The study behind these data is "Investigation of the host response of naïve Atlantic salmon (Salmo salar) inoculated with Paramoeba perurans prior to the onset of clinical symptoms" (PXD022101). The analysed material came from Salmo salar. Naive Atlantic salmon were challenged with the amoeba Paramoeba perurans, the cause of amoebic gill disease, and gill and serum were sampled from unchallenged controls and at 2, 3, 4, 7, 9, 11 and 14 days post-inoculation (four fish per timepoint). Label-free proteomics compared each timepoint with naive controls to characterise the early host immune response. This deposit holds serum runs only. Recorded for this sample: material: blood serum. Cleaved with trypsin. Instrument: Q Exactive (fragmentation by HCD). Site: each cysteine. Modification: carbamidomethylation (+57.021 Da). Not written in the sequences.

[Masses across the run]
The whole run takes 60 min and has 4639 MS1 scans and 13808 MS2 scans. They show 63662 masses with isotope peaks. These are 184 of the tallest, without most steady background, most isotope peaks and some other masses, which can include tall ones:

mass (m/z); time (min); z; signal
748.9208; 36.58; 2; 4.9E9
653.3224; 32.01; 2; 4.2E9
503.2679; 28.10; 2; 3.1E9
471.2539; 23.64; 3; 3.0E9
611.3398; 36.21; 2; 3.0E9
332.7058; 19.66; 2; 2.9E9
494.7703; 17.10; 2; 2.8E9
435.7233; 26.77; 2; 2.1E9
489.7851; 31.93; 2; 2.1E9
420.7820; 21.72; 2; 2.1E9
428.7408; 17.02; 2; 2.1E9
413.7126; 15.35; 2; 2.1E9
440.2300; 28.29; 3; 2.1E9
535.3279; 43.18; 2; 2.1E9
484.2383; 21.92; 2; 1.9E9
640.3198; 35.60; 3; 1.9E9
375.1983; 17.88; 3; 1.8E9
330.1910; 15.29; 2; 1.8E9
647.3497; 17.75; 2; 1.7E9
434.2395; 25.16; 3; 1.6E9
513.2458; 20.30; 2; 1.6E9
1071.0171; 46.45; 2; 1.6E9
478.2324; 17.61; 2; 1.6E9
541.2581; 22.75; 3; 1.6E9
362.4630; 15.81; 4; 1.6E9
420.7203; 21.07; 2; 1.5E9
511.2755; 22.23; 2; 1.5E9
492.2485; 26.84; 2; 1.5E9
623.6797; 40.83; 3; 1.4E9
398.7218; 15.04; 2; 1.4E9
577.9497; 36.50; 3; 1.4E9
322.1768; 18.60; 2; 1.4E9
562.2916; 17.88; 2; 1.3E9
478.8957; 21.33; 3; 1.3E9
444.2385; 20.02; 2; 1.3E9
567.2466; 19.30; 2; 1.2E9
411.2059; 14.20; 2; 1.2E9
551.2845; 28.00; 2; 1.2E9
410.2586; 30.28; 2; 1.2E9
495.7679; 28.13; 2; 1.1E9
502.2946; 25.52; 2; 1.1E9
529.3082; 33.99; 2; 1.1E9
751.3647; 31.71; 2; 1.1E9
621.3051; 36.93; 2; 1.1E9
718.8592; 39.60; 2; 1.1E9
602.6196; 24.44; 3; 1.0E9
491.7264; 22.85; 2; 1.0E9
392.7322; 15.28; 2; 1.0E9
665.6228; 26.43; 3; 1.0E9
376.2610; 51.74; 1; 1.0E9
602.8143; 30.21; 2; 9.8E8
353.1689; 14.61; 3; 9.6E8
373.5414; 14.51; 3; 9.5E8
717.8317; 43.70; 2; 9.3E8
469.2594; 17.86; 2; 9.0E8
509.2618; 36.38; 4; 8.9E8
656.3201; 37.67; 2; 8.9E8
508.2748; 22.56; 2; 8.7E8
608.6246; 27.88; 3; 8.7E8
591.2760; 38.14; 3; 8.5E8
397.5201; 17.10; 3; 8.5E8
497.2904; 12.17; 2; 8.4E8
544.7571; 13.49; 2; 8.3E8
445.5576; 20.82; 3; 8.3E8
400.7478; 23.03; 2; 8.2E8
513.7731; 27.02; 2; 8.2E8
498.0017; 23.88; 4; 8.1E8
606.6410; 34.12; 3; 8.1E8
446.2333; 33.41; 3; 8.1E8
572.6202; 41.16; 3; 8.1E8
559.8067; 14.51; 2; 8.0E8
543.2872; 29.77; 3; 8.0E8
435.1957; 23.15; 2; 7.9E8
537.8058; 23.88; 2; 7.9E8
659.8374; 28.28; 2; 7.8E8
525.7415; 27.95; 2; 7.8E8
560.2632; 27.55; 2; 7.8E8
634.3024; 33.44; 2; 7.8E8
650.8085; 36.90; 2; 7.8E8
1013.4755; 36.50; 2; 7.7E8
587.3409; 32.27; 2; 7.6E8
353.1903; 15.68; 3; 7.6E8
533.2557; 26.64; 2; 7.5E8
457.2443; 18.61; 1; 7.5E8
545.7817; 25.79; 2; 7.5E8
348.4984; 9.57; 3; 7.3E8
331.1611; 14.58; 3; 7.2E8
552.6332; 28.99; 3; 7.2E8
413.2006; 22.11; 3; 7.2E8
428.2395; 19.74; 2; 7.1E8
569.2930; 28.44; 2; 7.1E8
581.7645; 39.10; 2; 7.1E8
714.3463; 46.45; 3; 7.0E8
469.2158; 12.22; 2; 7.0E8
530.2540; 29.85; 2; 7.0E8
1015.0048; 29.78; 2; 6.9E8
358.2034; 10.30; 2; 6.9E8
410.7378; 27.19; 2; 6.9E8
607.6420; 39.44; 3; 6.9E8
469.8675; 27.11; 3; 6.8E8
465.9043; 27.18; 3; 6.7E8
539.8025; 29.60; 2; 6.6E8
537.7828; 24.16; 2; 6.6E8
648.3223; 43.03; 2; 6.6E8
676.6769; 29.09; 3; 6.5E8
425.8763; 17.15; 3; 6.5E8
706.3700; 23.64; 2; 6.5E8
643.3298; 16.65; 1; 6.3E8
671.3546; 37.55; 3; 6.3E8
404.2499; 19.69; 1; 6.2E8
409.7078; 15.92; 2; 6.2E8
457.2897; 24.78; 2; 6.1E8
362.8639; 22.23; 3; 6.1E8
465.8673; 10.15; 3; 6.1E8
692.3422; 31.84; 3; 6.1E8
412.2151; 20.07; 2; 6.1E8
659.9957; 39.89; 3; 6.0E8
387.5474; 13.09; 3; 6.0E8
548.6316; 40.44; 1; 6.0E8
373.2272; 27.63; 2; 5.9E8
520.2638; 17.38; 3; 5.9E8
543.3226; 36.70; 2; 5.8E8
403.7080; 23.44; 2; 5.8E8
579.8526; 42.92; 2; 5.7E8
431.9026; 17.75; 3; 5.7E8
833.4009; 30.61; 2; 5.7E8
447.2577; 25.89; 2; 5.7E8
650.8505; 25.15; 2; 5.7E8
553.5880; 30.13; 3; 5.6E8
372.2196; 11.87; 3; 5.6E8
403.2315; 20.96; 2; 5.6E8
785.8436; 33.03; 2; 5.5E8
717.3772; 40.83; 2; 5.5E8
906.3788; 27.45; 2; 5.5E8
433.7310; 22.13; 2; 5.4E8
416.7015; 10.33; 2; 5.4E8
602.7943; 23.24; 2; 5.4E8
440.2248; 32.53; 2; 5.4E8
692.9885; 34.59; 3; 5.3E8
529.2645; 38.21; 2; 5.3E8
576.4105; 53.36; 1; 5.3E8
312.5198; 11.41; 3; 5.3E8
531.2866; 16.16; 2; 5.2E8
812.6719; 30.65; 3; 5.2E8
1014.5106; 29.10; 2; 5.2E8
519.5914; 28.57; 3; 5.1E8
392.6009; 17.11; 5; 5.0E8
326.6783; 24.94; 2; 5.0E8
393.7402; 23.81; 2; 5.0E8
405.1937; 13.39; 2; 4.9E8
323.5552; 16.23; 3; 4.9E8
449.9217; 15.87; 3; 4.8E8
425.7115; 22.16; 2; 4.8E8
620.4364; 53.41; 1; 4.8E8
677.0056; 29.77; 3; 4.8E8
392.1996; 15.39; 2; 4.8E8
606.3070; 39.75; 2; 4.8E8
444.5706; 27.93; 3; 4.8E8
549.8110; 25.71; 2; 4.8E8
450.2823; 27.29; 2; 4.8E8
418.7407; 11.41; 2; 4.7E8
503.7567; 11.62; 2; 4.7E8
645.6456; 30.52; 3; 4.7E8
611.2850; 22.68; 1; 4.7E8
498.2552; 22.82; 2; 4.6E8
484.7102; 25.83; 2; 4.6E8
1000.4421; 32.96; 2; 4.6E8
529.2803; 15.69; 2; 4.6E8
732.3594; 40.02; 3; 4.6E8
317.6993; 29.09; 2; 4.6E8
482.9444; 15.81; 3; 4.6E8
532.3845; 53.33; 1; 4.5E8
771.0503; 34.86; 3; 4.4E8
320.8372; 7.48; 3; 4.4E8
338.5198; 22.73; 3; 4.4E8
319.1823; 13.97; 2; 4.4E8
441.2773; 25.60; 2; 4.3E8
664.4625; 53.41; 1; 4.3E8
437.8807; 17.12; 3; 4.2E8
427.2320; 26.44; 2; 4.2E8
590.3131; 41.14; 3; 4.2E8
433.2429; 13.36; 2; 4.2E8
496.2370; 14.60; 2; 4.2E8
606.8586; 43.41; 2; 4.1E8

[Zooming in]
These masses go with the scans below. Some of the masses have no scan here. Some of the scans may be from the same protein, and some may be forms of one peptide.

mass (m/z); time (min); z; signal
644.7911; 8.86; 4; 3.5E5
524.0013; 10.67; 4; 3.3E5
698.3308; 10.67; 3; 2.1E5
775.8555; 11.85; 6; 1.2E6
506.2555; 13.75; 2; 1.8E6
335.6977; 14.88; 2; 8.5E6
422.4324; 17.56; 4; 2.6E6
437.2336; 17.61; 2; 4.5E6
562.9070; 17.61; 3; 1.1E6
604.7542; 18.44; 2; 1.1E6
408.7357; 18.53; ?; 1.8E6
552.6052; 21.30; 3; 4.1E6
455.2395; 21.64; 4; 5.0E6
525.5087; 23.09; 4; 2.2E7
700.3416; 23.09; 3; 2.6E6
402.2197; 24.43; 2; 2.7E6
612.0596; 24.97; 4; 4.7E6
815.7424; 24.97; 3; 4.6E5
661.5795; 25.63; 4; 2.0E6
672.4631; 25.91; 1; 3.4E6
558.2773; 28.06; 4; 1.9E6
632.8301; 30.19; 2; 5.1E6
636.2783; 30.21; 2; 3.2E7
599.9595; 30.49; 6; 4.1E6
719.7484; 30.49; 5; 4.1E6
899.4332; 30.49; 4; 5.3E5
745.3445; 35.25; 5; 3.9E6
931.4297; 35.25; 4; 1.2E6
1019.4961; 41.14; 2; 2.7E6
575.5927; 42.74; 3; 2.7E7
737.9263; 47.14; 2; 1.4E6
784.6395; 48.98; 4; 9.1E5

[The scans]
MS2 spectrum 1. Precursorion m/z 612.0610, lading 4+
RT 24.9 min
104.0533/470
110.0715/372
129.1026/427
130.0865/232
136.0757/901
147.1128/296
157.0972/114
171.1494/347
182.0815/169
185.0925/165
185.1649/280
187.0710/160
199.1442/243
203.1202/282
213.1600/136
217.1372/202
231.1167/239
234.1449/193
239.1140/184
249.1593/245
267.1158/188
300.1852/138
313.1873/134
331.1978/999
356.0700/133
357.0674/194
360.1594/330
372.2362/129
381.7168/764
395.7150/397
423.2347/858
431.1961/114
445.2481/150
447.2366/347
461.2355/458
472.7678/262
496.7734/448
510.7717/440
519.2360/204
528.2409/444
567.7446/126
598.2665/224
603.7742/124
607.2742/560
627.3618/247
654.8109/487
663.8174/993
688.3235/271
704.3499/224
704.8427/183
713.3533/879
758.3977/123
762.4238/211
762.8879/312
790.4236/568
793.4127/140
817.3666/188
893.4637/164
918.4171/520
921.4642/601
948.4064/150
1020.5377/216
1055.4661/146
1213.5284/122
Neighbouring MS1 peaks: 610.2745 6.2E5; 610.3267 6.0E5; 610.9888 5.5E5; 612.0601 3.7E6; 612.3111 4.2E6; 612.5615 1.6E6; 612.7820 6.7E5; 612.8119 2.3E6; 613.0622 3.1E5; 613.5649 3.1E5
Fragment matches: 147.1128: y1 +K; 234.1449: y2 +S; 331.1978: y3 +P; 688.3235: y7; 817.3666: y8 +E; 918.4171: y9 +T; 1055.4661: y10 +H; 528.2409: y10(2+); 607.2742: y12(2+) +GT; 663.8174: y13(2+) +L; 713.3533: y14(2+) +V; 762.8879: y15(2+) +V; 372.2362: b3 +SKR; 627.3618: b6 +PSA; 790.4236: b7 +Y; 395.7150: b7(2+); 921.4642: b8 +M; 461.2355: b8(2+); 1020.5377: b9 +V; 510.7717: b9(2+); 129.1026: y1-H2O; 130.0865: y1-NH3; 313.1873: y3-H2O; 157.0972: y3-H2O(2+); 519.2360: y10-H2O(2+); 598.2665: y12-H2O(2+); 654.8109: y13-H2O(2+); 704.3499: y14-H2O(2+); 704.8427: y14-NH3(2+); 762.4238: a7; 893.4637: a8; 171.1494: int(VV-CO); 185.0925: int(PS); 185.1649: int(VL-CO); 187.0710: int(EG); 199.1442: int(VV); 203.1202: int(MV-CO); 213.1600: int(VL); 231.1167: int(MV); 239.1140: int(TH); 104.0533: immonium M; 110.0715: immonium H; 136.0757: immonium Y
Assignment: SKRPSAYMVVLGTHTEGGNEPSK
Confidence: very strong, 99%

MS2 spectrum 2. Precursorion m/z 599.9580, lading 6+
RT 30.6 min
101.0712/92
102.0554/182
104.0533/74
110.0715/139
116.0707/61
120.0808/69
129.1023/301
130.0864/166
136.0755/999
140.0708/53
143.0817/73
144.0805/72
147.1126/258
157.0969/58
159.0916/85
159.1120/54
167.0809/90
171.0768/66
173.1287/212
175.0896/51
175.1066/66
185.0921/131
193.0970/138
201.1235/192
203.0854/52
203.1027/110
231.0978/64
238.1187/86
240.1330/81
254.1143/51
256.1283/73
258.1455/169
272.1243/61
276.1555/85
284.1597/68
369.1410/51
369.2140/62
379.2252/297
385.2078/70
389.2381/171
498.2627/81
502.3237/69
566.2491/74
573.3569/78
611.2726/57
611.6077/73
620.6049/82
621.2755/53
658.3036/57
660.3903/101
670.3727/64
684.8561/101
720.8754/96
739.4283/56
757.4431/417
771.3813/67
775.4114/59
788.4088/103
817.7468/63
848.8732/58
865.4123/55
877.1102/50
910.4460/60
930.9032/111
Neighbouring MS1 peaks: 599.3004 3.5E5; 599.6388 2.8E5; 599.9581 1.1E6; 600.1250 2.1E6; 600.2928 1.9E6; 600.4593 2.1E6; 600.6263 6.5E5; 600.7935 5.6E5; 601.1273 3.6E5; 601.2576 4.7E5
Fragment matches: 147.1126: y1 +K; 276.1555: y2 +E; 389.2381: y3 +L; 502.3237: y4 +L; 573.3569: y5 +A; 660.3903: y6 +S; 757.4431: y7 +P; 379.2252: y7(2+); 788.4088: y14(2+); 910.4460: y23(3+); 201.1235: b2 +IS; 129.1023: y1-H2O; 130.0864: y1-NH3; 258.1455: y2-H2O; 739.4283: y7-H2O; 284.1597: b3-H2O; 385.2078: b4-H2O; 173.1287: a2; 157.0969: int(PS-CO); 167.0809: int(PS-H2O); 175.1066: int(TT-CO); 185.0921: int(PS); 203.1027: int(TT); 231.0978: int(TE); 238.1187: int(PSA-H2O); 256.1283: int(PSA); 369.2140: int(IPSA); 566.2491: int(QHWN); 101.0712: immonium Q; 102.0554: immonium E; 110.0715: immonium H; 136.0755: immonium Y; 159.0916: immonium W
Assignment: ISTTENGYTCQHWNAQKPHNHGYIPSALLEK
Confidence: strong, 90%

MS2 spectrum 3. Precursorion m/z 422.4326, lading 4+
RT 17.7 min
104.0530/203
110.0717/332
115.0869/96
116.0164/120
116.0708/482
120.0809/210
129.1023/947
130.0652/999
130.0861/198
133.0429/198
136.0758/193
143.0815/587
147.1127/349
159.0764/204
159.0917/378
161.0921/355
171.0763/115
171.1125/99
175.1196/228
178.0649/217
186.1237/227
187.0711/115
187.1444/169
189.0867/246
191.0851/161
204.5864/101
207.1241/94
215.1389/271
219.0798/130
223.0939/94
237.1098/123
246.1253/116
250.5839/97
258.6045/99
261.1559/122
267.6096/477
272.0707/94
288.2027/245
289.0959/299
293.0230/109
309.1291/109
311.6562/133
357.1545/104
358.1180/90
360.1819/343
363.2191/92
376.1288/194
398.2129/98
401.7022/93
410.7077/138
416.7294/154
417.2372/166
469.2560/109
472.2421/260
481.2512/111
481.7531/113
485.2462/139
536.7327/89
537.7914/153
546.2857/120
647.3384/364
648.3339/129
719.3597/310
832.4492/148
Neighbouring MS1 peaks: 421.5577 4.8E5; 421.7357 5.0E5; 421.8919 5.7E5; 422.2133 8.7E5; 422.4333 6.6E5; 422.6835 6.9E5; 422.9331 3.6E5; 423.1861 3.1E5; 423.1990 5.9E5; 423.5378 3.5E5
Fragment matches: 147.1127: y1 +K; 261.1559: y2 +N; 398.2129: y3 +H; 485.2462: y4 +S; 311.6562: y5(2+) +H; 719.3597: y6 +P; 360.1819: y6(2+); 410.7077: y7(2+) +T; 289.0959: b2 +CQ; 376.1288: b3 +S; 129.1023: y1-H2O; 130.0861: y1-NH3; 401.7022: y7-H2O(2+); 272.0707: b2-NH3; 358.1180: b3-H2O; 133.0429: a1; 104.0530: immonium M; 110.0717: immonium H; 159.0917: immonium W
Assignment: CQSWSSMTPHSHNK
Confidence: very strong, 99%

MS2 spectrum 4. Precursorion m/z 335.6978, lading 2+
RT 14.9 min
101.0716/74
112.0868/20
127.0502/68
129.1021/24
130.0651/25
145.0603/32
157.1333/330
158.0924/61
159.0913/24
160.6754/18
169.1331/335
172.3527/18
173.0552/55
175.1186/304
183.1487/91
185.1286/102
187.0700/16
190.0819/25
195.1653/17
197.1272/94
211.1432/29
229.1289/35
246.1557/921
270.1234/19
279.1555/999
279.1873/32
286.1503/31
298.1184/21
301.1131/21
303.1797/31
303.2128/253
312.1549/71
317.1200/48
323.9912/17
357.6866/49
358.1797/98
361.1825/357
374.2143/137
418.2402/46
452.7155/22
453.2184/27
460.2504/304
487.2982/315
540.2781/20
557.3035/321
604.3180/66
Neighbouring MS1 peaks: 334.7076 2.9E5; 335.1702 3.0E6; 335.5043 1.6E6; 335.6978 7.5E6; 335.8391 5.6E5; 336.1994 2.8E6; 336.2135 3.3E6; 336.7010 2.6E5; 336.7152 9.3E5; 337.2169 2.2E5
Fragment matches: nothing assigned
Assignment: no peptide assigned

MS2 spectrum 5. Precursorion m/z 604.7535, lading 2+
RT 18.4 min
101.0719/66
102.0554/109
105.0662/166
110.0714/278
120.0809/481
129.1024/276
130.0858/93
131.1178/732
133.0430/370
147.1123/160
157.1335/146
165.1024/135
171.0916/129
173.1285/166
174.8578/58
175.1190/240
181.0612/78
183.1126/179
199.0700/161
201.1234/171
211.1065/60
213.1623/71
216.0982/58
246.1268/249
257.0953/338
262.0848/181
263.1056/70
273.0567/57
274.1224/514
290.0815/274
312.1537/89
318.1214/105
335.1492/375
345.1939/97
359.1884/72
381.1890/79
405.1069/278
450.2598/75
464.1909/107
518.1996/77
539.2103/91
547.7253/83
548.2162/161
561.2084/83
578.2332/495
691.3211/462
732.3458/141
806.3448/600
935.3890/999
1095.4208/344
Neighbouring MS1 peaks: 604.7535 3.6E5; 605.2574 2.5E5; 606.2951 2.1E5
Fragment matches: 175.1190: y1 +R; 335.1492: y2 +C; 464.1909: y3 +E; 578.2332: y4 +N; 691.3211: y5 +I; 806.3448: y6 +D; 935.3890: y7 +E; 1095.4208: y8 +C; 548.2162: y8(2+); 274.1224: b2 +IC; 318.1214: y2-NH3; 561.2084: y4-NH3; 539.2103: y8-H2O(2+); 246.1268: a2; 262.0848: int(CE-CO); 290.0815: int(CE); 405.1069: int(CED); 102.0554: immonium E; 133.0430: immonium C(cam)
Assignment: ICEDINECR
Confidence: very strong, 99%

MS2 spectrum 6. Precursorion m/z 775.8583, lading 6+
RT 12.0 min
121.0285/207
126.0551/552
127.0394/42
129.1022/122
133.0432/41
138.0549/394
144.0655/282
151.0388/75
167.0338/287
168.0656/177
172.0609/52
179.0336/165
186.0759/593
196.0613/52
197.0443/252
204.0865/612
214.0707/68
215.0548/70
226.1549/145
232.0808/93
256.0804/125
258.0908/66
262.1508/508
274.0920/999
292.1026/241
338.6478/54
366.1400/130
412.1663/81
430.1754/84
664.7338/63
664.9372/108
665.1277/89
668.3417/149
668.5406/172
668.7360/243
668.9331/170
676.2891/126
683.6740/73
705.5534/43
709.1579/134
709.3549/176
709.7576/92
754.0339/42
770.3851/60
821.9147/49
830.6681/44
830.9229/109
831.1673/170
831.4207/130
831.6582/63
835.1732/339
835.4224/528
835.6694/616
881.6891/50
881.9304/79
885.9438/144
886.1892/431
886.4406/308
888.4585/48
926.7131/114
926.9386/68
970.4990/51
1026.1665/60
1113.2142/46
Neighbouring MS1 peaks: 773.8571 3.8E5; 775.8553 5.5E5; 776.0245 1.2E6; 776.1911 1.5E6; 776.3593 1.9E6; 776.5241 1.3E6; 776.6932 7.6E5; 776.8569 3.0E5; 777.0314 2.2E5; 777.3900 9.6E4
Fragment matches: nothing assigned
Assignment: unknown

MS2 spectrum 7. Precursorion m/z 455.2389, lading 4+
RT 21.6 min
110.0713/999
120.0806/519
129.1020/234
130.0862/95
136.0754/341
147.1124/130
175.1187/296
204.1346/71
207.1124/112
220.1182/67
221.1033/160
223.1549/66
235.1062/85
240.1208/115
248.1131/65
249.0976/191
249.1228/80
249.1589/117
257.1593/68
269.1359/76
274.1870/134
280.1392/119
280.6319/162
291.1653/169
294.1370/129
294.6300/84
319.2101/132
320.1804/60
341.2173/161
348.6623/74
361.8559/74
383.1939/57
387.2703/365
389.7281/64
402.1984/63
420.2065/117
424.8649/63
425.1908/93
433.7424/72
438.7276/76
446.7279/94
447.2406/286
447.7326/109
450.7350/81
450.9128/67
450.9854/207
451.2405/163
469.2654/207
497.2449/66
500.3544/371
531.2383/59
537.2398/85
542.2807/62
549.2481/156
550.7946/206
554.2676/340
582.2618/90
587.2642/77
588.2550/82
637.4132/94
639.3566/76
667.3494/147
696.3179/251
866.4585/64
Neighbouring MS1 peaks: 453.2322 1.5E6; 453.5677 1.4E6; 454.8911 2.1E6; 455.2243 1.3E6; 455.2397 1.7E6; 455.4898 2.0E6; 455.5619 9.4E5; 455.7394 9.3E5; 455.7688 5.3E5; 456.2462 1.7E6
Fragment matches: 175.1187: y1 +R; 274.1870: y2 +V; 387.2703: y3 +I; 500.3544: y4 +L; 637.4132: y5 +H; 319.2101: y5(2+); 433.7424: y7(2+) +ND; 469.2654: y8(2+) +A; 550.7946: y9(2+) +Y; 450.9128: y11(3+) +HL; 257.1593: y2-NH3; 542.2807: y9-NH3(2+); 667.3494: y11-NH3(2+); 248.1131: b2-H2O; 249.0976: b2-NH3; 587.2642: b5-H2O; 588.2550: b5-NH3; 294.1370: b5-H2O(2+); 294.6300: b5-NH3(2+); 582.2618: b10-H2O(2+); 450.7350: parent-H2O(4+); 450.9854: parent-NH3(4+); 207.1124: int(YA-CO); 235.1062: int(YA); 110.0713: immonium H; 136.0754: immonium Y; 451.2405: parent-NH3(4+) 13C
Assignment: QHTTHLYANDHLIVR
Confidence: very strong, 99%

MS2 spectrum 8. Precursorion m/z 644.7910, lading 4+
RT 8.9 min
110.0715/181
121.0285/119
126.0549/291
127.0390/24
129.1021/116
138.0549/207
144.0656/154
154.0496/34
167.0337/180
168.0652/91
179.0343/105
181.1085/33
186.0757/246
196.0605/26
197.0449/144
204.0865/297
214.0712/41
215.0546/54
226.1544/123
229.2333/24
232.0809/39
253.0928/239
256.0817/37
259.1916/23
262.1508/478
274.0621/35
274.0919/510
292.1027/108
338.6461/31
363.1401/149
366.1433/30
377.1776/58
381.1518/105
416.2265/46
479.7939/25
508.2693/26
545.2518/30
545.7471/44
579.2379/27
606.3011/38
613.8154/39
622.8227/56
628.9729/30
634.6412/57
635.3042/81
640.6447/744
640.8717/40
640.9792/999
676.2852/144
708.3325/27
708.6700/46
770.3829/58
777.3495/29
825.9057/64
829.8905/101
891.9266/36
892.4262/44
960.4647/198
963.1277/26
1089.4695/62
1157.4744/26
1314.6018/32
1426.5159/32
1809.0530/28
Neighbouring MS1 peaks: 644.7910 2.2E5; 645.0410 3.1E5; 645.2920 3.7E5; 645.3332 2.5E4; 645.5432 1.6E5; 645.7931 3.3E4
Fragment matches: 262.1508: y2 +SR; 377.1776: y3 +D; 579.2379: y5 +SD; 676.2852: y6 +P; 338.6461: y6(2+); 1089.4695: y10; 545.2518: y10(2+); 770.3829: y14(2+); 891.9266: y16(2+) +DQ; 253.0928: b2 +HD; 381.1518: b3 +Q; 606.3011: b5 +PK; 416.2265: b7(2+) +PK; 508.2693: b9(2+) +PS; 622.8227: b11(2+) +QT; 829.8905: b15(2+); 825.9057: y15-NH3(2+); 363.1401: b3-H2O; 613.8154: b11-H2O(2+); 138.0549: ox HexNAc fragment; 144.0656: ox HexNAc fragment; 168.0652: ox HexNAc-2H2O; 186.0757: ox HexNAc-H2O; 204.0865: ox HexNAc; 274.0919: ox NeuAc-H2O; 292.1027: ox NeuAc; 366.1433: ox HexHexNAc; 640.6447: Y0(3+); 708.3325: Y1(3+); 960.4647: Y0(2+); 226.1544: int(PK); 110.0715: immonium H; 640.9792: Y0(3+) 13C; 708.6700: Y1(3+) 13C; 892.4262: y16(2+) 13C
Assignment: HDQPKPKPSQTPSDDSR plus O-linked sugar of composition HexNAc1Hex1NeuAc1 (+656.228 Da), site not determined
Confidence: strong, 90%

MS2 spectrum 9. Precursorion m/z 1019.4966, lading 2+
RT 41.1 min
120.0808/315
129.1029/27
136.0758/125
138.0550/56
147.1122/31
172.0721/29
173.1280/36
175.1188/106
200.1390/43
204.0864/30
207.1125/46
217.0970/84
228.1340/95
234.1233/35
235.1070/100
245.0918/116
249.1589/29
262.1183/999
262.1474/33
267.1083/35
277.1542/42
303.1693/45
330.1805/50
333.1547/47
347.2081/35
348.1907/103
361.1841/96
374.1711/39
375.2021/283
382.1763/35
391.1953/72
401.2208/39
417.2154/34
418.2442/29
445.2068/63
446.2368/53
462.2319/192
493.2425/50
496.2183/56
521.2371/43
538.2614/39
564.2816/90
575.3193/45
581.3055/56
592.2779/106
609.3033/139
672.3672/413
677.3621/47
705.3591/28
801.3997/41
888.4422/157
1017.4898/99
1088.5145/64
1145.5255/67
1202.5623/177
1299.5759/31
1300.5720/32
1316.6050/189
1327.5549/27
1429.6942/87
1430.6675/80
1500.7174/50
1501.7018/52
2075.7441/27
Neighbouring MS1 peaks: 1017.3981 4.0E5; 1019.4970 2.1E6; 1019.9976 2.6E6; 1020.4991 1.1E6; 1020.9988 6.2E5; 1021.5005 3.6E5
Fragment matches: 175.1188: y1 +R; 361.1841: y3 +GE; 462.2319: y4 +T; 575.3193: y5 +L; 672.3672: y6 +P; 801.3997: y7 +E; 888.4422: y8 +S; 1017.4898: y9 +E; 1088.5145: y10 +A; 1145.5255: y11 +G; 1202.5623: y12 +G; 1316.6050: y13 +N; 1429.6942: y14 +I; 1500.7174: y15 +A; 262.1183: b2 +FN; 375.2021: b3 +I; 538.2614: b4 +Y; 609.3033: b5 +A; 445.2068: y4-NH3; 1299.5759: y13-NH3; 245.0918: b2-NH3; 521.2371: b4-NH3; 592.2779: b5-NH3; 705.3591: b6-NH3; 234.1233: a2; 347.2081: a3; 581.3055: a5; 172.0721: int(NG); 200.1390: int(NI-CO); 207.1125: int(YA-CO); 228.1340: int(NI); 235.1070: int(YA); 249.1589: int(IY-CO); 277.1542: int(IY); 348.1907: int(IYA); 391.1953: int(NIY); 120.0808: immonium F; 136.0758: immonium Y; 1300.5720: y13-NH3 13C
Assignment: FNIYAINGGAESEPLTGER
Confidence: moderate, 75%

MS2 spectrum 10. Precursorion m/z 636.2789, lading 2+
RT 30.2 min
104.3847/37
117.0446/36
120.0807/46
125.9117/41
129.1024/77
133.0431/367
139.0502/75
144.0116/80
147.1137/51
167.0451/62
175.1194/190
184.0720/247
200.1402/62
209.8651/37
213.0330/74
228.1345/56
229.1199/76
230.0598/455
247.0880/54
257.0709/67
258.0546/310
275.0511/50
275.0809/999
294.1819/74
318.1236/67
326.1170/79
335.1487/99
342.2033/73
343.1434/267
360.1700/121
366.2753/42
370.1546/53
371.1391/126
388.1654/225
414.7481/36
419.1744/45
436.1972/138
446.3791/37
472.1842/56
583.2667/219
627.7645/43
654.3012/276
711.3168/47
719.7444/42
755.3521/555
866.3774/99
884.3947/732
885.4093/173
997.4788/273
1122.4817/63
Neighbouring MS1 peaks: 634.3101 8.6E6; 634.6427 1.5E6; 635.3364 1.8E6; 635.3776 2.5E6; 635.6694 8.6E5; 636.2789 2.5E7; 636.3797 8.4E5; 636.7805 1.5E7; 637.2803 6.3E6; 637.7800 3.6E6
Fragment matches: 175.1194: y1 +R; 335.1487: y2 +C; 436.1972: y3 +T; 583.2667: y4 +F; 654.3012: y5 +A; 755.3521: y6 +T; 884.3947: y7 +E; 997.4788: y8 +I; 275.0809: b2 +CN; 388.1654: b3 +I; 318.1236: y2-NH3; 419.1744: y3-NH3; 866.3774: y7-H2O; 257.0709: b2-H2O; 258.0546: b2-NH3; 370.1546: b3-H2O; 371.1391: b3-NH3; 133.0431: a1; 247.0880: a2; 360.1700: a3; 627.7645: parent-NH3(2+); 200.1402: int(NI-CO); 228.1345: int(NI); 120.0807: immonium F
Assignment: CNIETAFTCR
Confidence: very strong, 99%

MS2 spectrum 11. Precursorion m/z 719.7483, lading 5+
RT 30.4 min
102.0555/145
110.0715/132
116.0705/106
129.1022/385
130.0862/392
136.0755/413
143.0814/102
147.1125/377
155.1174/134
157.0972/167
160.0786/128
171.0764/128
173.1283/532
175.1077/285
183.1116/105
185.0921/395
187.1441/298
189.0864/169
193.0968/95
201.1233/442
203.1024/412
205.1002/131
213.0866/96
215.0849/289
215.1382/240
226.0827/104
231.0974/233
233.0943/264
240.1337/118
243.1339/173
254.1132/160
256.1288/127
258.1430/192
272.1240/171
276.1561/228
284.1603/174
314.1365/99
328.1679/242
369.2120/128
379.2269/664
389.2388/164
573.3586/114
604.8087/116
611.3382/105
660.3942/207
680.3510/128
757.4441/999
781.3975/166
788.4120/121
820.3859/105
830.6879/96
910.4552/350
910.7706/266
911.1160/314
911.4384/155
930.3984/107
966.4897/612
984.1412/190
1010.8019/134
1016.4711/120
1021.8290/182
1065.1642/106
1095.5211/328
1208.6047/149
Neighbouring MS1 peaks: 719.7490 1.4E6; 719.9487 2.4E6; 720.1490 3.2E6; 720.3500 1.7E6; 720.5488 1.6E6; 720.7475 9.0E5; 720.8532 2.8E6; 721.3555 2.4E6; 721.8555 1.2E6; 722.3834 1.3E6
The same neutral mass as scan 2, in a different charge state and at about the same time. The peaks in common include scan 2's y2, y3, y5, y6, y7, y7(2+), y14(2+) and y23(3+).
Fragment matches: 147.1125: y1 +K; 276.1561: y2 +E; 389.2388: y3 +L; 573.3586: y5 +AL; 660.3942: y6 +S; 757.4441: y7 +P; 379.2269: y7(2+); 788.4120: y14(2+); 611.3382: y16(3+) +QK; 910.4552: y23(3+); 1021.8290: y26(3+) +NGY; 201.1233: b2 +IS; 129.1022: y1-H2O; 130.0862: y1-NH3; 258.1430: y2-H2O; 183.1116: b2-H2O; 284.1603: b3-H2O; 173.1283: a2; 157.0972: int(PS-CO); 171.0764: int(ST-H2O); 175.1077: int(TT-CO); 185.0921: int(PS); 189.0864: int(ST); 203.1024: int(TT); 213.0866: int(TE-H2O); 215.1382: int(LE-CO); 231.0974: int(TE); 243.1339: int(LE); 256.1288: int(PSA); 369.2120: int(IPSA); 102.0555: immonium E; 110.0715: immonium H; 136.0755: immonium Y
Assignment: ISTTENGYTCQHWNAQKPHNHGYIPSALLEK
Confidence: strong, 90%

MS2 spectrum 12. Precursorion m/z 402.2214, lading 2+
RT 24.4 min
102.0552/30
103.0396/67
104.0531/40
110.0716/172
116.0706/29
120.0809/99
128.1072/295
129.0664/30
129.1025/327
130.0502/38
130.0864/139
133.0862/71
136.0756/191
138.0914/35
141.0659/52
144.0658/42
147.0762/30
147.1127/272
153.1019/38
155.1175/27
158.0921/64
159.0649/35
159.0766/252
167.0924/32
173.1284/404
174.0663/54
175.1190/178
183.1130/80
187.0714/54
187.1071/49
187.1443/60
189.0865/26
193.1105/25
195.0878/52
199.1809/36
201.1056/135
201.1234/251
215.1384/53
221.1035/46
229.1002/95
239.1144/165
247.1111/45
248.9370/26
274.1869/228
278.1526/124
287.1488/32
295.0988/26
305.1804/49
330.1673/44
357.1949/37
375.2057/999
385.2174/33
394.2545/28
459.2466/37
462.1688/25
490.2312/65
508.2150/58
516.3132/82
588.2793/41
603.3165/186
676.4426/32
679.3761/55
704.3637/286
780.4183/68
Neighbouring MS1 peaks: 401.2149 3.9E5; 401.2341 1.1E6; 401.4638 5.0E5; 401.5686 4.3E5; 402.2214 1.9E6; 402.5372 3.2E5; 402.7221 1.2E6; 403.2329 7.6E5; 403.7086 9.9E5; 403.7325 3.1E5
Fragment matches: 147.1127: y1 +K; 278.1526: y2 +M; 375.2057: y3 +P; 490.2312: y4 +D; 603.3165: y5 +L; 704.3637: y6 +T; 201.1234: b2 +VT; 129.1025: y1-H2O; 130.0864: y1-NH3; 357.1949: y3-H2O; 183.1130: b2-H2O; 173.1284: a2; 187.1443: int(TL-CO); 201.1056: int(PM-CO); 215.1384: int(TL); 229.1002: int(PM); 330.1673: int(TLD); 104.0531: immonium M
Assignment: VTLDPMK
Confidence: very strong, 99%

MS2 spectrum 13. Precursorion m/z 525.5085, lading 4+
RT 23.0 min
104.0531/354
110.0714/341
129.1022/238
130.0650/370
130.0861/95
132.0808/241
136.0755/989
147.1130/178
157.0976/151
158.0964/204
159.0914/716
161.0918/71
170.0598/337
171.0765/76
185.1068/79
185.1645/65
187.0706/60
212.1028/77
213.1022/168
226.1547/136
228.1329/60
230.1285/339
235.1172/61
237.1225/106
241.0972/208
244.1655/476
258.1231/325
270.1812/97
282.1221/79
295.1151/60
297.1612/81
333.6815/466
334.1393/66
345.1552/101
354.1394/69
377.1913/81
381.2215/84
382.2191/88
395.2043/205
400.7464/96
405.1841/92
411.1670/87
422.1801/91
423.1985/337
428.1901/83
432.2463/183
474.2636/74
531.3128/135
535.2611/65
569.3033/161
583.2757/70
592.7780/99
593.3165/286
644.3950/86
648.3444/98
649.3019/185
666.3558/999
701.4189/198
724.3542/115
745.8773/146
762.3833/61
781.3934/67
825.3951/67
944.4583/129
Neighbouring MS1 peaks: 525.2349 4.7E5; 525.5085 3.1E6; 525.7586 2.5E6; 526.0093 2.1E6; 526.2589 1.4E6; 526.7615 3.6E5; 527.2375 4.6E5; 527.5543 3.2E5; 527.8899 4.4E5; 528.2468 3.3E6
Fragment matches: 147.1130: y1 +K; 244.1655: y2 +P; 381.2215: y3 +H; 569.3033: y5 +ST; 666.3558: y6 +P; 333.6815: y6(2+); 745.8773: y13(2+); 258.1231: b2 +WA; 345.1552: b3 +S; 129.1022: y1-H2O; 130.0861: y1-NH3; 226.1547: y2-H2O; 648.3444: y6-H2O; 428.1901: b4-H2O; 535.2611: b9-H2O(2+); 592.7780: b10-NH3(2+); 230.1285: a2; 212.1028: int(PN); 235.1172: int(HP); 382.2191: int(PQR); 423.1985: int(PSTH); 593.3165: int(PQRPN); 724.3542: int(PQRPNM); 104.0531: immonium M; 110.0714: immonium H; 136.0755: immonium Y; 159.0914: immonium W
Assignment: WASTYPQRPNMTPSTHPK
Confidence: strong, 90%

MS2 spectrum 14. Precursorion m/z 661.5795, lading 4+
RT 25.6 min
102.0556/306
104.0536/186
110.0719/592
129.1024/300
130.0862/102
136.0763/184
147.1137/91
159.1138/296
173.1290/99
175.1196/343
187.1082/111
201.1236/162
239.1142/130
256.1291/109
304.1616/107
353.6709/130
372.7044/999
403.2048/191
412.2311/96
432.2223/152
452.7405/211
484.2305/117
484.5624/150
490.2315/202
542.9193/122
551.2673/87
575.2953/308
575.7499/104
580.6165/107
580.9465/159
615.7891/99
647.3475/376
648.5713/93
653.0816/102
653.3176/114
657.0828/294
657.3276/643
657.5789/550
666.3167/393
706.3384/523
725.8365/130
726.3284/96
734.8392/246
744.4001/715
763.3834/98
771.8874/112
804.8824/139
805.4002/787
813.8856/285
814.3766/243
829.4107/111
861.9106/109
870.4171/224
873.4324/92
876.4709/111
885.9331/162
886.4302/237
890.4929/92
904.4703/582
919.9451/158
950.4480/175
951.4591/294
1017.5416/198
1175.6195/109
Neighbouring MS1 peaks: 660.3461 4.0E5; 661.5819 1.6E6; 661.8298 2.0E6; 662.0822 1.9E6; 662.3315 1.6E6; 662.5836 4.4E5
Fragment matches: 175.1196: y1 +R; 304.1616: y2 +E; 432.2223: y3 +Q; 647.3475: y5 +SK; 744.4001: y6 +P; 372.7044: y6(2+); 873.4324: y7 +E; 551.2673: y10(2+) +GGN; 615.7891: y11(2+) +E; 666.3167: y12(2+) +T; 734.8392: y13(2+) +H; 490.2315: y13(3+); 813.8856: y15(2+) +GT; 542.9193: y15(3+); 870.4171: y16(2+) +L; 580.6165: y16(3+); 919.9451: y17(2+) +V; 412.2311: b4; 575.2953: b5 +Y; 706.3384: b6 +M; 353.6709: b6(2+); 805.4002: b7 +V; 403.2048: b7(2+); 904.4703: b8 +V; 452.7405: b8(2+); 1017.5416: b9 +L; 1175.6195: b11 +GT; 771.8874: b14(2+) +HTE; 885.9331: b17(2+) +GGN; 950.4480: b18(2+) +E; 725.8365: y13-H2O(2+); 726.3284: y13-NH3(2+); 804.8824: y15-H2O(2+); 861.9106: y16-NH3(2+); 763.3834: b14-NH3(2+); 876.4709: a8; 657.0828: parent-H2O(4+); 657.3276: parent-NH3(4+); 239.1142: int(TH); 256.1291: int(PSA); 102.0556: immonium E; 104.0536: immonium M; 110.0719: immonium H; 136.0763: immonium Y; 580.9465: y16(3+) 13C; 657.5789: parent-NH3(4+) 13C; 886.4302: b17(2+) 13C
Assignment: RPSAYMVVLGTHTEGGNEPSKQER
Confidence: very strong, 99%

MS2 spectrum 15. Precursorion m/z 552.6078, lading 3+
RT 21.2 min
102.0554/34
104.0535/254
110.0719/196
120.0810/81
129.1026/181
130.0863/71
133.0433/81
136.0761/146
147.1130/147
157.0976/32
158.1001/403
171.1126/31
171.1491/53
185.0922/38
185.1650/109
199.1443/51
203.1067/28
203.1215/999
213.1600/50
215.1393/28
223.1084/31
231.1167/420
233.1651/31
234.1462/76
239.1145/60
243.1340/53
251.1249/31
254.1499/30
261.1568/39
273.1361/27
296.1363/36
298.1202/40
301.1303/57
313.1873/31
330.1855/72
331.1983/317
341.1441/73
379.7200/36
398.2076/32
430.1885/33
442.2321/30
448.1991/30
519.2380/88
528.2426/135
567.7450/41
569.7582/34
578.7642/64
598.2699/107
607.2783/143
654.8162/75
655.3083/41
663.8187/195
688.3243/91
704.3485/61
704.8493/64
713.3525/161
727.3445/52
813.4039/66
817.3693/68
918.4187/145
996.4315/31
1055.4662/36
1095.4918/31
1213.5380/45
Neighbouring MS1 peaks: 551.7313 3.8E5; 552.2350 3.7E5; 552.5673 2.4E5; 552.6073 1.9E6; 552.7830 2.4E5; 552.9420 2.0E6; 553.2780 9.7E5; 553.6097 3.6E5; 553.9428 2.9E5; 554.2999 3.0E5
Against scan 1, the neutral mass is about 789.41 Da lighter. Recurring here: that scan's y3, y7, y8, y9, y10(2+), y12(2+), y13(2+) and y14(2+).
Fragment matches: 147.1130: y1 +K; 234.1462: y2 +S; 331.1983: y3 +P; 688.3243: y7; 817.3693: y8 +E; 918.4187: y9 +T; 528.2426: y10(2+) +H; 578.7642: y11(2+) +T; 1213.5380: y12 +G; 607.2783: y12(2+); 663.8187: y13(2+) +L; 713.3525: y14(2+) +V; 231.1167: b2 +MV; 330.1855: b3 +V; 129.1026: y1-H2O; 130.0863: y1-NH3; 313.1873: y3-H2O; 157.0976: y3-H2O(2+); 442.2321: y4-H2O; 519.2380: y10-H2O(2+); 569.7582: y11-H2O(2+); 598.2699: y12-H2O(2+); 654.8162: y13-H2O(2+); 655.3083: y13-NH3(2+); 704.3485: y14-H2O(2+); 203.1215: a2; 171.1126: int(LG); 171.1491: int(VV-CO); 185.0922: int(PS); 185.1650: int(VL-CO); 199.1443: int(VV); 213.1600: int(VL); 239.1145: int(TH); 296.1363: int(GTH); 341.1441: int(NEP); 102.0554: immonium E; 104.0535: immonium M; 110.0719: immonium H; 704.8493: y14-H2O(2+) 13C
Assignment: MVVLGTHTEGGNEPSK
Confidence: very strong, 99%

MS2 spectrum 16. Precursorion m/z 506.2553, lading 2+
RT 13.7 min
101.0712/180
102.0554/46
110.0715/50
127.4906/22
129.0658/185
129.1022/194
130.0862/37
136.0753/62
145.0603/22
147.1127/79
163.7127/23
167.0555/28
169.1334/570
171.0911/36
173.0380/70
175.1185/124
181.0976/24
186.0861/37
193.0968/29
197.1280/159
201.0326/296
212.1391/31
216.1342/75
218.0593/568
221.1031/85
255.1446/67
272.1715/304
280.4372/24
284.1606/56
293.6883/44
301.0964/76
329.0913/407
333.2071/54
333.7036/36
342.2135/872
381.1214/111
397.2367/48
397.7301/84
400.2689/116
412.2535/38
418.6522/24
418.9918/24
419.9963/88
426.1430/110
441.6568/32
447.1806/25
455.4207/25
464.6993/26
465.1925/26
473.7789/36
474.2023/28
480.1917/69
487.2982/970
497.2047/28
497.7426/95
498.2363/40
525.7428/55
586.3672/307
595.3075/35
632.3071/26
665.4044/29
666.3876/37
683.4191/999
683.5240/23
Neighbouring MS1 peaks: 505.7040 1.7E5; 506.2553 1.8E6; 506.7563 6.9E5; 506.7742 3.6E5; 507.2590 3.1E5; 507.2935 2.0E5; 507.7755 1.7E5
Fragment matches: 175.1185: y1 +R; 272.1715: y2 +P; 400.2689: y3 +K; 487.2982: y4 +S; 586.3672: y5 +V; 293.6883: y5(2+); 683.4191: y6 +P; 342.2135: y6(2+); 397.7301: y7(2+) +Q[Ammonia-loss]; 218.0593: b2 +CG; 329.0913: b3 +Q[Ammonia-loss]; 426.1430: b4 +P; 255.1446: y2-NH3; 665.4044: y6-H2O; 666.3876: y6-NH3; 333.2071: y6-H2O(2+); 333.7036: y6-NH3(2+); 301.0964: a3; 497.7426: parent-NH3(2+); 169.1334: int(PV-CO); 197.1280: int(PV); 216.1342: int(SK); 284.1606: int(PVS); 412.2535: int(PVSK)
Assignment: CGQ[Ammonia-loss]PVSKPR
Confidence: moderate, 75%

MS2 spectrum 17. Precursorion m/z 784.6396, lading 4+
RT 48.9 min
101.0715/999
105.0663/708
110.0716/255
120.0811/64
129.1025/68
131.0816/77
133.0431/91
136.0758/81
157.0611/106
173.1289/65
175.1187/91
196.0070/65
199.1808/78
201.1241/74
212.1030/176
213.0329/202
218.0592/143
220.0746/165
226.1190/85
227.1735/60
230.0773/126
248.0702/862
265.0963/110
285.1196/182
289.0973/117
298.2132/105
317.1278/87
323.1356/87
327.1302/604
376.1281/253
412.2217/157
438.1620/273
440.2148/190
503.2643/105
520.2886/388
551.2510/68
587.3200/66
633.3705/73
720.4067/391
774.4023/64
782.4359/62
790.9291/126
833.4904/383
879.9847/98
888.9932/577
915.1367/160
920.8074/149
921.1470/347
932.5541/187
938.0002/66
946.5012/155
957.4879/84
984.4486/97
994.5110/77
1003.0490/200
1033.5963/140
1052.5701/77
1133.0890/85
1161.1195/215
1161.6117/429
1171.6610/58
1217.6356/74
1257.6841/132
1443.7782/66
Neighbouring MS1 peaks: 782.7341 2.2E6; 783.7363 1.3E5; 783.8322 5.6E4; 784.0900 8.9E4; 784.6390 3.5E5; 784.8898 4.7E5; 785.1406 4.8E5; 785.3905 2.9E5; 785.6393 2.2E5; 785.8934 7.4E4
Fragment matches: 175.1187: y1 +R; 520.2886: y4 +PTF; 633.3705: y5 +L; 720.4067: y6 +S; 833.4904: y7 +I; 932.5541: y8 +V; 1033.5963: y9 +T; 1257.6841: y11 +SH; 1443.7782: y13 +SV; 790.9291: y14(2+) +H; 888.9932: y16(2+) +PV; 946.5012: y17(2+) +D; 1003.0490: y18(2+) +L; 1052.5701: y19(2+) +V; 1161.1195: y21(2+) +GC; 774.4023: y21(3+); 1217.6356: y22(2+) +I; 920.8074: y25(3+) +PND; 248.0702: b2 +SC; 376.1281: b3 +Q; 503.2643: y4-NH3; 879.9847: y16-H2O(2+); 938.0002: y17-NH3(2+); 220.0746: a2; 173.1289: int(TV-CO); 201.1241: int(TV); 212.1030: int(PN); 218.0592: int(GC); 226.1190: int(QP); 230.0773: int(ND); 289.0973: int(CQ); 317.1278: int(GCV); 327.1302: int(PND); 440.2148: int(PNDI); 101.0715: immonium Q; 110.0716: immonium H; 120.0811: immonium F; 133.0431: immonium C(cam); 921.1470: y25(3+) 13C; 1161.6117: y21(2+) 13C
Assignment: SCQPNDIGCVLDPVHSVSHTVISLPTFR
Confidence: very strong, 99%

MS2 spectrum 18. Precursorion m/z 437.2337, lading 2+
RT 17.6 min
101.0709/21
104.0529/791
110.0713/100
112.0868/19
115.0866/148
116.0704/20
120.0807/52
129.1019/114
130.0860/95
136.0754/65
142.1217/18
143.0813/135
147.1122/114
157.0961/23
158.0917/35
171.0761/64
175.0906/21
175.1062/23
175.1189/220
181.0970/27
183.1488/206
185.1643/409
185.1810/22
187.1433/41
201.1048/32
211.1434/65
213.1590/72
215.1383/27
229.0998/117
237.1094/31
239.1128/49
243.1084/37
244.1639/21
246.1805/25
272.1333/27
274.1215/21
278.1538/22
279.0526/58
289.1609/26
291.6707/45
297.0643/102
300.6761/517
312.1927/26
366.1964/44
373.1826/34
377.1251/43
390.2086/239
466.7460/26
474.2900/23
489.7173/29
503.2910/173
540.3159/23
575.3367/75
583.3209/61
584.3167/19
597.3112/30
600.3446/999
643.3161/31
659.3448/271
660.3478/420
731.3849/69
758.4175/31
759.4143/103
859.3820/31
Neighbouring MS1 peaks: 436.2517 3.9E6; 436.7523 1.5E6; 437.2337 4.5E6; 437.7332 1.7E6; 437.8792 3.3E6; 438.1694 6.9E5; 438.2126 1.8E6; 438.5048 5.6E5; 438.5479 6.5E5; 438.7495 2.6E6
Fragment matches: 175.1189: y1 +R; 289.1609: y2 +N; 390.2086: y3 +T; 503.2910: y4 +I; 600.3446: y5 +P; 300.6761: y5(2+); 731.3849: y6 +M; 366.1964: y6(2+); 143.0813: b2 +AA; 274.1215: b3 +M; 158.0917: y1-NH3; 272.1333: y2-NH3; 373.1826: y3-NH3; 583.3209: y5-NH3; 291.6707: y5-H2O(2+); 115.0866: a2; 183.1488: int(PI-CO); 187.1433: int(IT-CO); 201.1048: int(MP-CO); 211.1434: int(PI); 215.1383: int(IT); 229.0998: int(MP); 312.1927: int(PIT); 104.0529: immonium M; 112.0868: immonium R-NH3
Assignment: AAMPITNR
Confidence: very strong, 99%

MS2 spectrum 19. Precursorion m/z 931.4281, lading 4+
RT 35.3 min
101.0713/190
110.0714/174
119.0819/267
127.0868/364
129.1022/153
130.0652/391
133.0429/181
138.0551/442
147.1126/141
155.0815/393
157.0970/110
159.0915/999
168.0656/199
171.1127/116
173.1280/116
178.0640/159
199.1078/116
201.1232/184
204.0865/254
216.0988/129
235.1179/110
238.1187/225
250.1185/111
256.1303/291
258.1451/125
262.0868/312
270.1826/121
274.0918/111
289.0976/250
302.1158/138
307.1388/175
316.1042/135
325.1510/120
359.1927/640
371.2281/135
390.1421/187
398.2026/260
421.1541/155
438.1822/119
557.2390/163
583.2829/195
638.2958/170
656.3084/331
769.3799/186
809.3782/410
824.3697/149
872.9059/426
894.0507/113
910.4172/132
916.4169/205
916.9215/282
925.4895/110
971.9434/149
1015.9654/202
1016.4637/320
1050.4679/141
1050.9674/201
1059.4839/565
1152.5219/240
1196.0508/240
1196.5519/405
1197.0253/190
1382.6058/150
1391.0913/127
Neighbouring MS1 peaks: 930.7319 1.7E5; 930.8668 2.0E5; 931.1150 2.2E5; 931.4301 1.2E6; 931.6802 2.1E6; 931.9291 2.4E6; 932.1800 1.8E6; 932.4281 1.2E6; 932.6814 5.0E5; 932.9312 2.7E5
Fragment matches: 147.1126: y1 +K; 359.1927: y3 +PD; 583.2829: y5 +SH; 809.3782: y7 +PE; 910.4172: y8 +T; 824.3697: y14(2+); 872.9059: y15(2+) +P; 916.4169: y16(2+) +S; 1015.9654: y18(2+) +AQ; 1059.4839: y19(2+) +S; 1152.5219: y20(2+) +W; 1196.0508: y21(2+) +S; 155.0815: b2 +GP; 256.1303: b3 +T; 129.1022: y1-H2O; 971.9434: y17-NH3(2+); 1050.4679: y19-H2O(2+); 1050.9674: y19-NH3(2+); 238.1187: b3-H2O; 325.1510: b4-H2O; 557.2390: b6-H2O; 656.3084: b7-H2O; 925.4895: b10-H2O; 127.0868: a2; 157.0970: int(GV); 171.1127: int(LG); 173.1280: int(TV-CO); 199.1078: int(PT); 201.1232: int(TV); 216.0988: int(QS); 235.1179: int(PH); 258.1451: int(GVT); 262.0868: int(TC); 270.1826: int(VLG); 289.0976: int(CQ); 371.2281: int(TVLG); 390.1421: int(TCQ); 101.0713: immonium Q; 110.0714: immonium H; 133.0429: immonium C(cam); 159.0915: immonium W; 916.9215: y16(2+) 13C; 1016.4637: y18(2+) 13C; 1196.5519: y21(2+) 13C
Assignment: GPTSMTVLGVTCQSWSAQSPHQHTSFTPESHPDK
Confidence: strong, 90%

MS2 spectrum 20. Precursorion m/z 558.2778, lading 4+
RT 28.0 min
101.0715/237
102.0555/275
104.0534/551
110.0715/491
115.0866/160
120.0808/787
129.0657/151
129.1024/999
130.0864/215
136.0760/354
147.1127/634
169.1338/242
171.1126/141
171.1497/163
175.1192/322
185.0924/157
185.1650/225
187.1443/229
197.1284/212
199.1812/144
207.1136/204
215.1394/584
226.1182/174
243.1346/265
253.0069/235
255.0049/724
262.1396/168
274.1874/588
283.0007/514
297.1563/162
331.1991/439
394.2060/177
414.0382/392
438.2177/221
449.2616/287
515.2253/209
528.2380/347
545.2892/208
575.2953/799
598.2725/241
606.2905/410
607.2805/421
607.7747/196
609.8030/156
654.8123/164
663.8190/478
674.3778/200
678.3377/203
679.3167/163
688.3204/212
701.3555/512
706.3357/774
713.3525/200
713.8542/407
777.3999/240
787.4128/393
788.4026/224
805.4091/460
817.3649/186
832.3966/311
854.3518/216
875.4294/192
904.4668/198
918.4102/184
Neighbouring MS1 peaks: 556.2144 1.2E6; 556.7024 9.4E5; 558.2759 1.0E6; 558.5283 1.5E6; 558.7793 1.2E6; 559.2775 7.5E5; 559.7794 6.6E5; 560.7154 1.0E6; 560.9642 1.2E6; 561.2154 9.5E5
Relative to scan 1, the neutral mass is about 215.13 Da lighter. Recurring here: scan 1's y3, y7, y8, y9, y10(2+), y12(2+), y13(2+) and y14(2+). Moved by the same mass: scan 1's b7 to 575.2953 (b5 here), b8 to 706.3357 (b6 here), b9 to 805.4091 (b7 here).
Fragment matches: 147.1127: y1 +K; 331.1991: y3 +PS; 688.3204: y7; 817.3649: y8 +E; 918.4102: y9 +T; 528.2380: y10(2+) +H; 607.2805: y12(2+) +GT; 663.8190: y13(2+) +L; 713.3525: y14(2+) +V; 575.2953: b5; 706.3357: b6 +M; 805.4091: b7 +V; 904.4668: b8 +V; 129.1024: y1-H2O; 130.0864: y1-NH3; 598.2725: y12-H2O(2+); 654.8123: y13-H2O(2+); 394.2060: b7-H2O(2+); 678.3377: a6; 102.0555: immonium E; 104.0534: immonium M; 110.0715: immonium H; 136.0760: immonium Y
Assignment: RPSAYMVVLGTHTEGGNEPSK
Confidence: very strong, 99%

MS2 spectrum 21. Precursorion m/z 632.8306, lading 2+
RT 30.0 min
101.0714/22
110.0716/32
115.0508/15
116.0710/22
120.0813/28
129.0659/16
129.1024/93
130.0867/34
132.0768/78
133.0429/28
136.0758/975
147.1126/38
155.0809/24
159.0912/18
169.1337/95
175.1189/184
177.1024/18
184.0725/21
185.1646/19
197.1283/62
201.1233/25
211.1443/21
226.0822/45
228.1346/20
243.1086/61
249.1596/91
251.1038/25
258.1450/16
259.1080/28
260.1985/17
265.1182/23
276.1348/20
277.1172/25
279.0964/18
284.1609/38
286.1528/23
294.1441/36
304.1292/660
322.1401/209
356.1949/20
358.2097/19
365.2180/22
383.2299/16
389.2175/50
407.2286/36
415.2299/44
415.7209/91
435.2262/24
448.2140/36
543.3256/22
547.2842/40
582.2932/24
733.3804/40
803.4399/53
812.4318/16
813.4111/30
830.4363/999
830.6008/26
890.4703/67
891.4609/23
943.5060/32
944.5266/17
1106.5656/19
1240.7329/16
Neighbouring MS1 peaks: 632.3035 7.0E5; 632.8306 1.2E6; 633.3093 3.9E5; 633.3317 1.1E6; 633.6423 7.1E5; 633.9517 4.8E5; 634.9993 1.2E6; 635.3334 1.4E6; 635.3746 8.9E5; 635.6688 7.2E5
Fragment matches: 175.1189: y1 +R; 448.2140: y4 +ASD; 547.2842: y5 +V; 733.3804: y7 +VS; 830.4363: y8 +P; 415.7209: y8(2+); 943.5060: y9 +I; 1106.5656: y10 +Y; 322.1401: b3 +GTY; 435.2262: b4 +I; 812.4318: y8-H2O; 813.4111: y8-NH3; 304.1292: b3-H2O; 294.1441: a3; 407.2286: a4; 169.1337: int(PV-CO); 197.1283: int(PV); 211.1443: int(IP); 258.1450: int(SVA); 265.1182: int(TY); 284.1609: int(PVS); 383.2299: int(PVSV); 136.0758: immonium Y
Assignment: GTYIPVSVASDR
Confidence: very strong, 99%
Another precursor seems to contribute: NQIDYTCISPYKGPGGK [z=3] - 147.1126: y1; 243.1086: b2; 356.1949: b3; 358.2097: y4; 415.2299: y5; 543.3256: y6; 803.4399: y8; 890.4703: y9

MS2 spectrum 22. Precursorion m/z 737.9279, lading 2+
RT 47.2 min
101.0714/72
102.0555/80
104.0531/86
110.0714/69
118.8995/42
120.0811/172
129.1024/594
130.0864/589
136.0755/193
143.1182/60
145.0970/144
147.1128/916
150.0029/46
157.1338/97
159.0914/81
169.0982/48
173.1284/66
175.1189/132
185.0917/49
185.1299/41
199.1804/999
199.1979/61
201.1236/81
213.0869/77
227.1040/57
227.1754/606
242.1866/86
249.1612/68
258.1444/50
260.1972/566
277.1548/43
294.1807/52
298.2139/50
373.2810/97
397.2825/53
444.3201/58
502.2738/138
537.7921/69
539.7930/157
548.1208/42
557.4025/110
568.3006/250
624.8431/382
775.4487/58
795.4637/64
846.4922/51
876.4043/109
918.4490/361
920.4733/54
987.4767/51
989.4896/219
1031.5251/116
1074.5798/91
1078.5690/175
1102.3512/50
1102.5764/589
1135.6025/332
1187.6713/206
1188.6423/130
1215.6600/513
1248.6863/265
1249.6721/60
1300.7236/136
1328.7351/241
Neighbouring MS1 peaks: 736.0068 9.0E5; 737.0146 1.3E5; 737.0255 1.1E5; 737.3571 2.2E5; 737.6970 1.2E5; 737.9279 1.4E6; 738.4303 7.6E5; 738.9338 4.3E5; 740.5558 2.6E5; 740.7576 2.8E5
Fragment matches: 147.1128: y1 +K; 260.1972: y2 +L; 373.2810: y3 +L; 444.3201: y4 +A; 557.4025: y5 +I; 795.4637: y7 +TD[Cation:Na]; 1078.5690: y10 +PGE; 539.7930: y10(2+); 1135.6025: y11 +G; 568.3006: y11(2+); 1248.6863: y12 +L; 624.8431: y12(2+); 227.1754: b2 +LI; 397.2825: b4 +LG; 918.4490: b9; 1031.5251: b10 +I; 1102.5764: b11 +A; 1215.6600: b12 +L; 1328.7351: b13 +L; 129.1024: y1-H2O; 130.0864: y1-NH3; 242.1866: y2-H2O; 199.1804: a2; 1074.5798: a11; 1187.6713: a12; 157.1338: int(IA-CO); 185.1299: int(IA); 298.2139: int(IAL); 102.0555: immonium E
Assignment: LILGPGETDIALLK with a sodium ion in place of a proton (+21.982 Da) (unlocalised)
Confidence: strong, 90%

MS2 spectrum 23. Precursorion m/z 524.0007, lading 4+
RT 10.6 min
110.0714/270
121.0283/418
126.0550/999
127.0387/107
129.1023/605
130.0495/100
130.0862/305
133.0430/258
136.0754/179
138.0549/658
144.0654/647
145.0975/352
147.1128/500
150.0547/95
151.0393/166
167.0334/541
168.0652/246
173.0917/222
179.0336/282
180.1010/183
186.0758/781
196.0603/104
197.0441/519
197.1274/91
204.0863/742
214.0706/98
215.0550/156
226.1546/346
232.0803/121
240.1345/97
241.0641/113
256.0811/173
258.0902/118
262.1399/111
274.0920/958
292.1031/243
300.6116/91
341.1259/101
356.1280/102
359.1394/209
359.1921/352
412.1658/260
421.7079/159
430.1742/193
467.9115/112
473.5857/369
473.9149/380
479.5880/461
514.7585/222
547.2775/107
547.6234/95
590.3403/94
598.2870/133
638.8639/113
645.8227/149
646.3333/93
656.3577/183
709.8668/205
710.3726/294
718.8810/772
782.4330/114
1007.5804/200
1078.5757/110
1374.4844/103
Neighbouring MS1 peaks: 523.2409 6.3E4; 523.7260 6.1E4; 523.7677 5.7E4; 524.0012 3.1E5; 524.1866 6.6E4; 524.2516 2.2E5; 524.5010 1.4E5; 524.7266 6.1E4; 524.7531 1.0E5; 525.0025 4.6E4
Fragment matches: 147.1128: y1 +K; 262.1399: y2 +D; 359.1921: y3 +P; 180.1010: y3(2+); 782.4330: y7; 1007.5804: y9 +PK; 590.3403: y11(2+) +TA; 638.8639: y12(2+) +P; 258.0902: b2 +CP; 359.1394: b3 +T; 430.1742: b4 +A; 1078.5757: b10; 645.8227: b12(2+) +PD; 129.1023: y1-H2O; 130.0862: y1-NH3; 341.1259: b3-H2O; 412.1658: b4-H2O; 133.0430: a1; 138.0549: ox HexNAc fragment; 144.0654: ox HexNAc fragment; 168.0652: ox HexNAc-2H2O; 186.0758: ox HexNAc-H2O; 204.0863: ox HexNAc; 274.0920: ox NeuAc-H2O; 292.1031: ox NeuAc; 479.5880: Y0(3+); 547.2775: Y1(3+); 718.8810: Y0(2+); 145.0975: int(TA-CO); 173.0917: int(TA); 226.1546: int(PK)
Assignment: CPTAPKPTPKPDK + O-linked sugar of composition HexNAc1Hex1NeuAc1 (+656.228 Da) (site open)
Confidence: strong, 90%

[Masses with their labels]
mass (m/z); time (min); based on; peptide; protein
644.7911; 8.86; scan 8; HDQPKPKPSQTPSDDSR with O-linked sugar of composition HexNAc1Hex1NeuAc1 (+656.228 Da); the site is not settled; Plasminogen (A0A1S3MAB2)
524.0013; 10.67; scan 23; CPTAPKPTPKPDK with O-linked sugar of composition HexNAc1Hex1NeuAc1 (+656.228 Da) (unlocalised); Plasminogen (A0A1S3MAB2)
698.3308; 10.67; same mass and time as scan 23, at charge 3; CPTAPKPTPKPDK with O-linked sugar of composition HexNAc1Hex1NeuAc1 (+656.228 Da) (unlocalised); Plasminogen (A0A1S3MAB2)
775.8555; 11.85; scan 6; unlabelled; -
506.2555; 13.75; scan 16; CGQ[Ammonia-loss]PVSKPR (uncertain); Plasminogen (A0A1S3MAB2), if the peptide is right
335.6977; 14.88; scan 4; unlabelled; -
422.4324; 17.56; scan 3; CQSWSSMTPHSHNK; Plasminogen (A0A1S3MAB2)
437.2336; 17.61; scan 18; AAMPITNR; F13A
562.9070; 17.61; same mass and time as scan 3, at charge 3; CQSWSSMTPHSHNK; Plasminogen (A0A1S3MAB2)
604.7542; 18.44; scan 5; ICEDINECR; a variant or close relative of FBLN1
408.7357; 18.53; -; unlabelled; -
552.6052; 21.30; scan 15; MVVLGTHTEGGNEPSK; Plasminogen (A0A1S3MAB2)
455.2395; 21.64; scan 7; QHTTHLYANDHLIVR; F13A
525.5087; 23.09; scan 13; WASTYPQRPNMTPSTHPK; Plasminogen (A0A1S3MAB2)
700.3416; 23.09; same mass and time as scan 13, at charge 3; WASTYPQRPNMTPSTHPK; Plasminogen (A0A1S3MAB2)
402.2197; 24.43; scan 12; VTLDPMK; F13A
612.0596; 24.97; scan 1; SKRPSAYMVVLGTHTEGGNEPSK; Plasminogen (A0A1S3MAB2)
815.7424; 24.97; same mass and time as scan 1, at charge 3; SKRPSAYMVVLGTHTEGGNEPSK; Plasminogen (A0A1S3MAB2)
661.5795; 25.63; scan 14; RPSAYMVVLGTHTEGGNEPSKQER; Plasminogen (A0A1S3MAB2)
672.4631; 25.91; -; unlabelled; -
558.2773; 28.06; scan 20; RPSAYMVVLGTHTEGGNEPSK; Plasminogen (A0A1S3MAB2)
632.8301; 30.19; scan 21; GTYIPVSVASDR; F13A
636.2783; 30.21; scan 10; CNIETAFTCR; Plasminogen (A0A1S3MAB2)
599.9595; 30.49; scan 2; ISTTENGYTCQHWNAQKPHNHGYIPSALLEK; Plasminogen (A0A1S3MAB2)
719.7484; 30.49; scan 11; ISTTENGYTCQHWNAQKPHNHGYIPSALLEK; Plasminogen (A0A1S3MAB2)
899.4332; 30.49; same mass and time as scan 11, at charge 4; ISTTENGYTCQHWNAQKPHNHGYIPSALLEK; Plasminogen (A0A1S3MAB2)
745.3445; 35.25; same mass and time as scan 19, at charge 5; GPTSMTVLGVTCQSWSAQSPHQHTSFTPESHPDK; Plasminogen (A0A1S3MAB2)
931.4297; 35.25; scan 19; GPTSMTVLGVTCQSWSAQSPHQHTSFTPESHPDK; Plasminogen (A0A1S3MAB2)
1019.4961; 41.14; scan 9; FNIYAINGGAESEPLTGER (uncertain); -
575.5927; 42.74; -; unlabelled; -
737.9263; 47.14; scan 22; LILGPGETDIALLK with a sodium ion in place of a proton (+21.982 Da); the site is not settled; Plasminogen (A0A1S3MAB2)
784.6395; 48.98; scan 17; SCQPNDIGCVLDPVHSVSHTVISLPTFR; FBLN1

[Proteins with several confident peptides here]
- Scans 1, 2, 3, 8, 10, 11, 13, 14, 15, 19, 20, 22 and 23: 12 peptides of Plasminogen (LOC106571394, A0A1S3MAB2). These scans cover residues 53-62, 127-144, 197-227, 391-404, 447-476, 488-521, 622-647 and 652-665 of its 806 residues. Scan 16 may belong here too.
- Scans 5 and 17: 2 peptides of Fibulin-1 (FBLN1, B5X3N0) or of its close relatives.
- Scans 7, 12, 18 and 21: 4 peptides of protein-glutamine gamma-glutamyltransferase (F13A, C0H9Z9). These scans cover residues 72-86, 123-134, 253-260 and 580-586 of its 732 residues.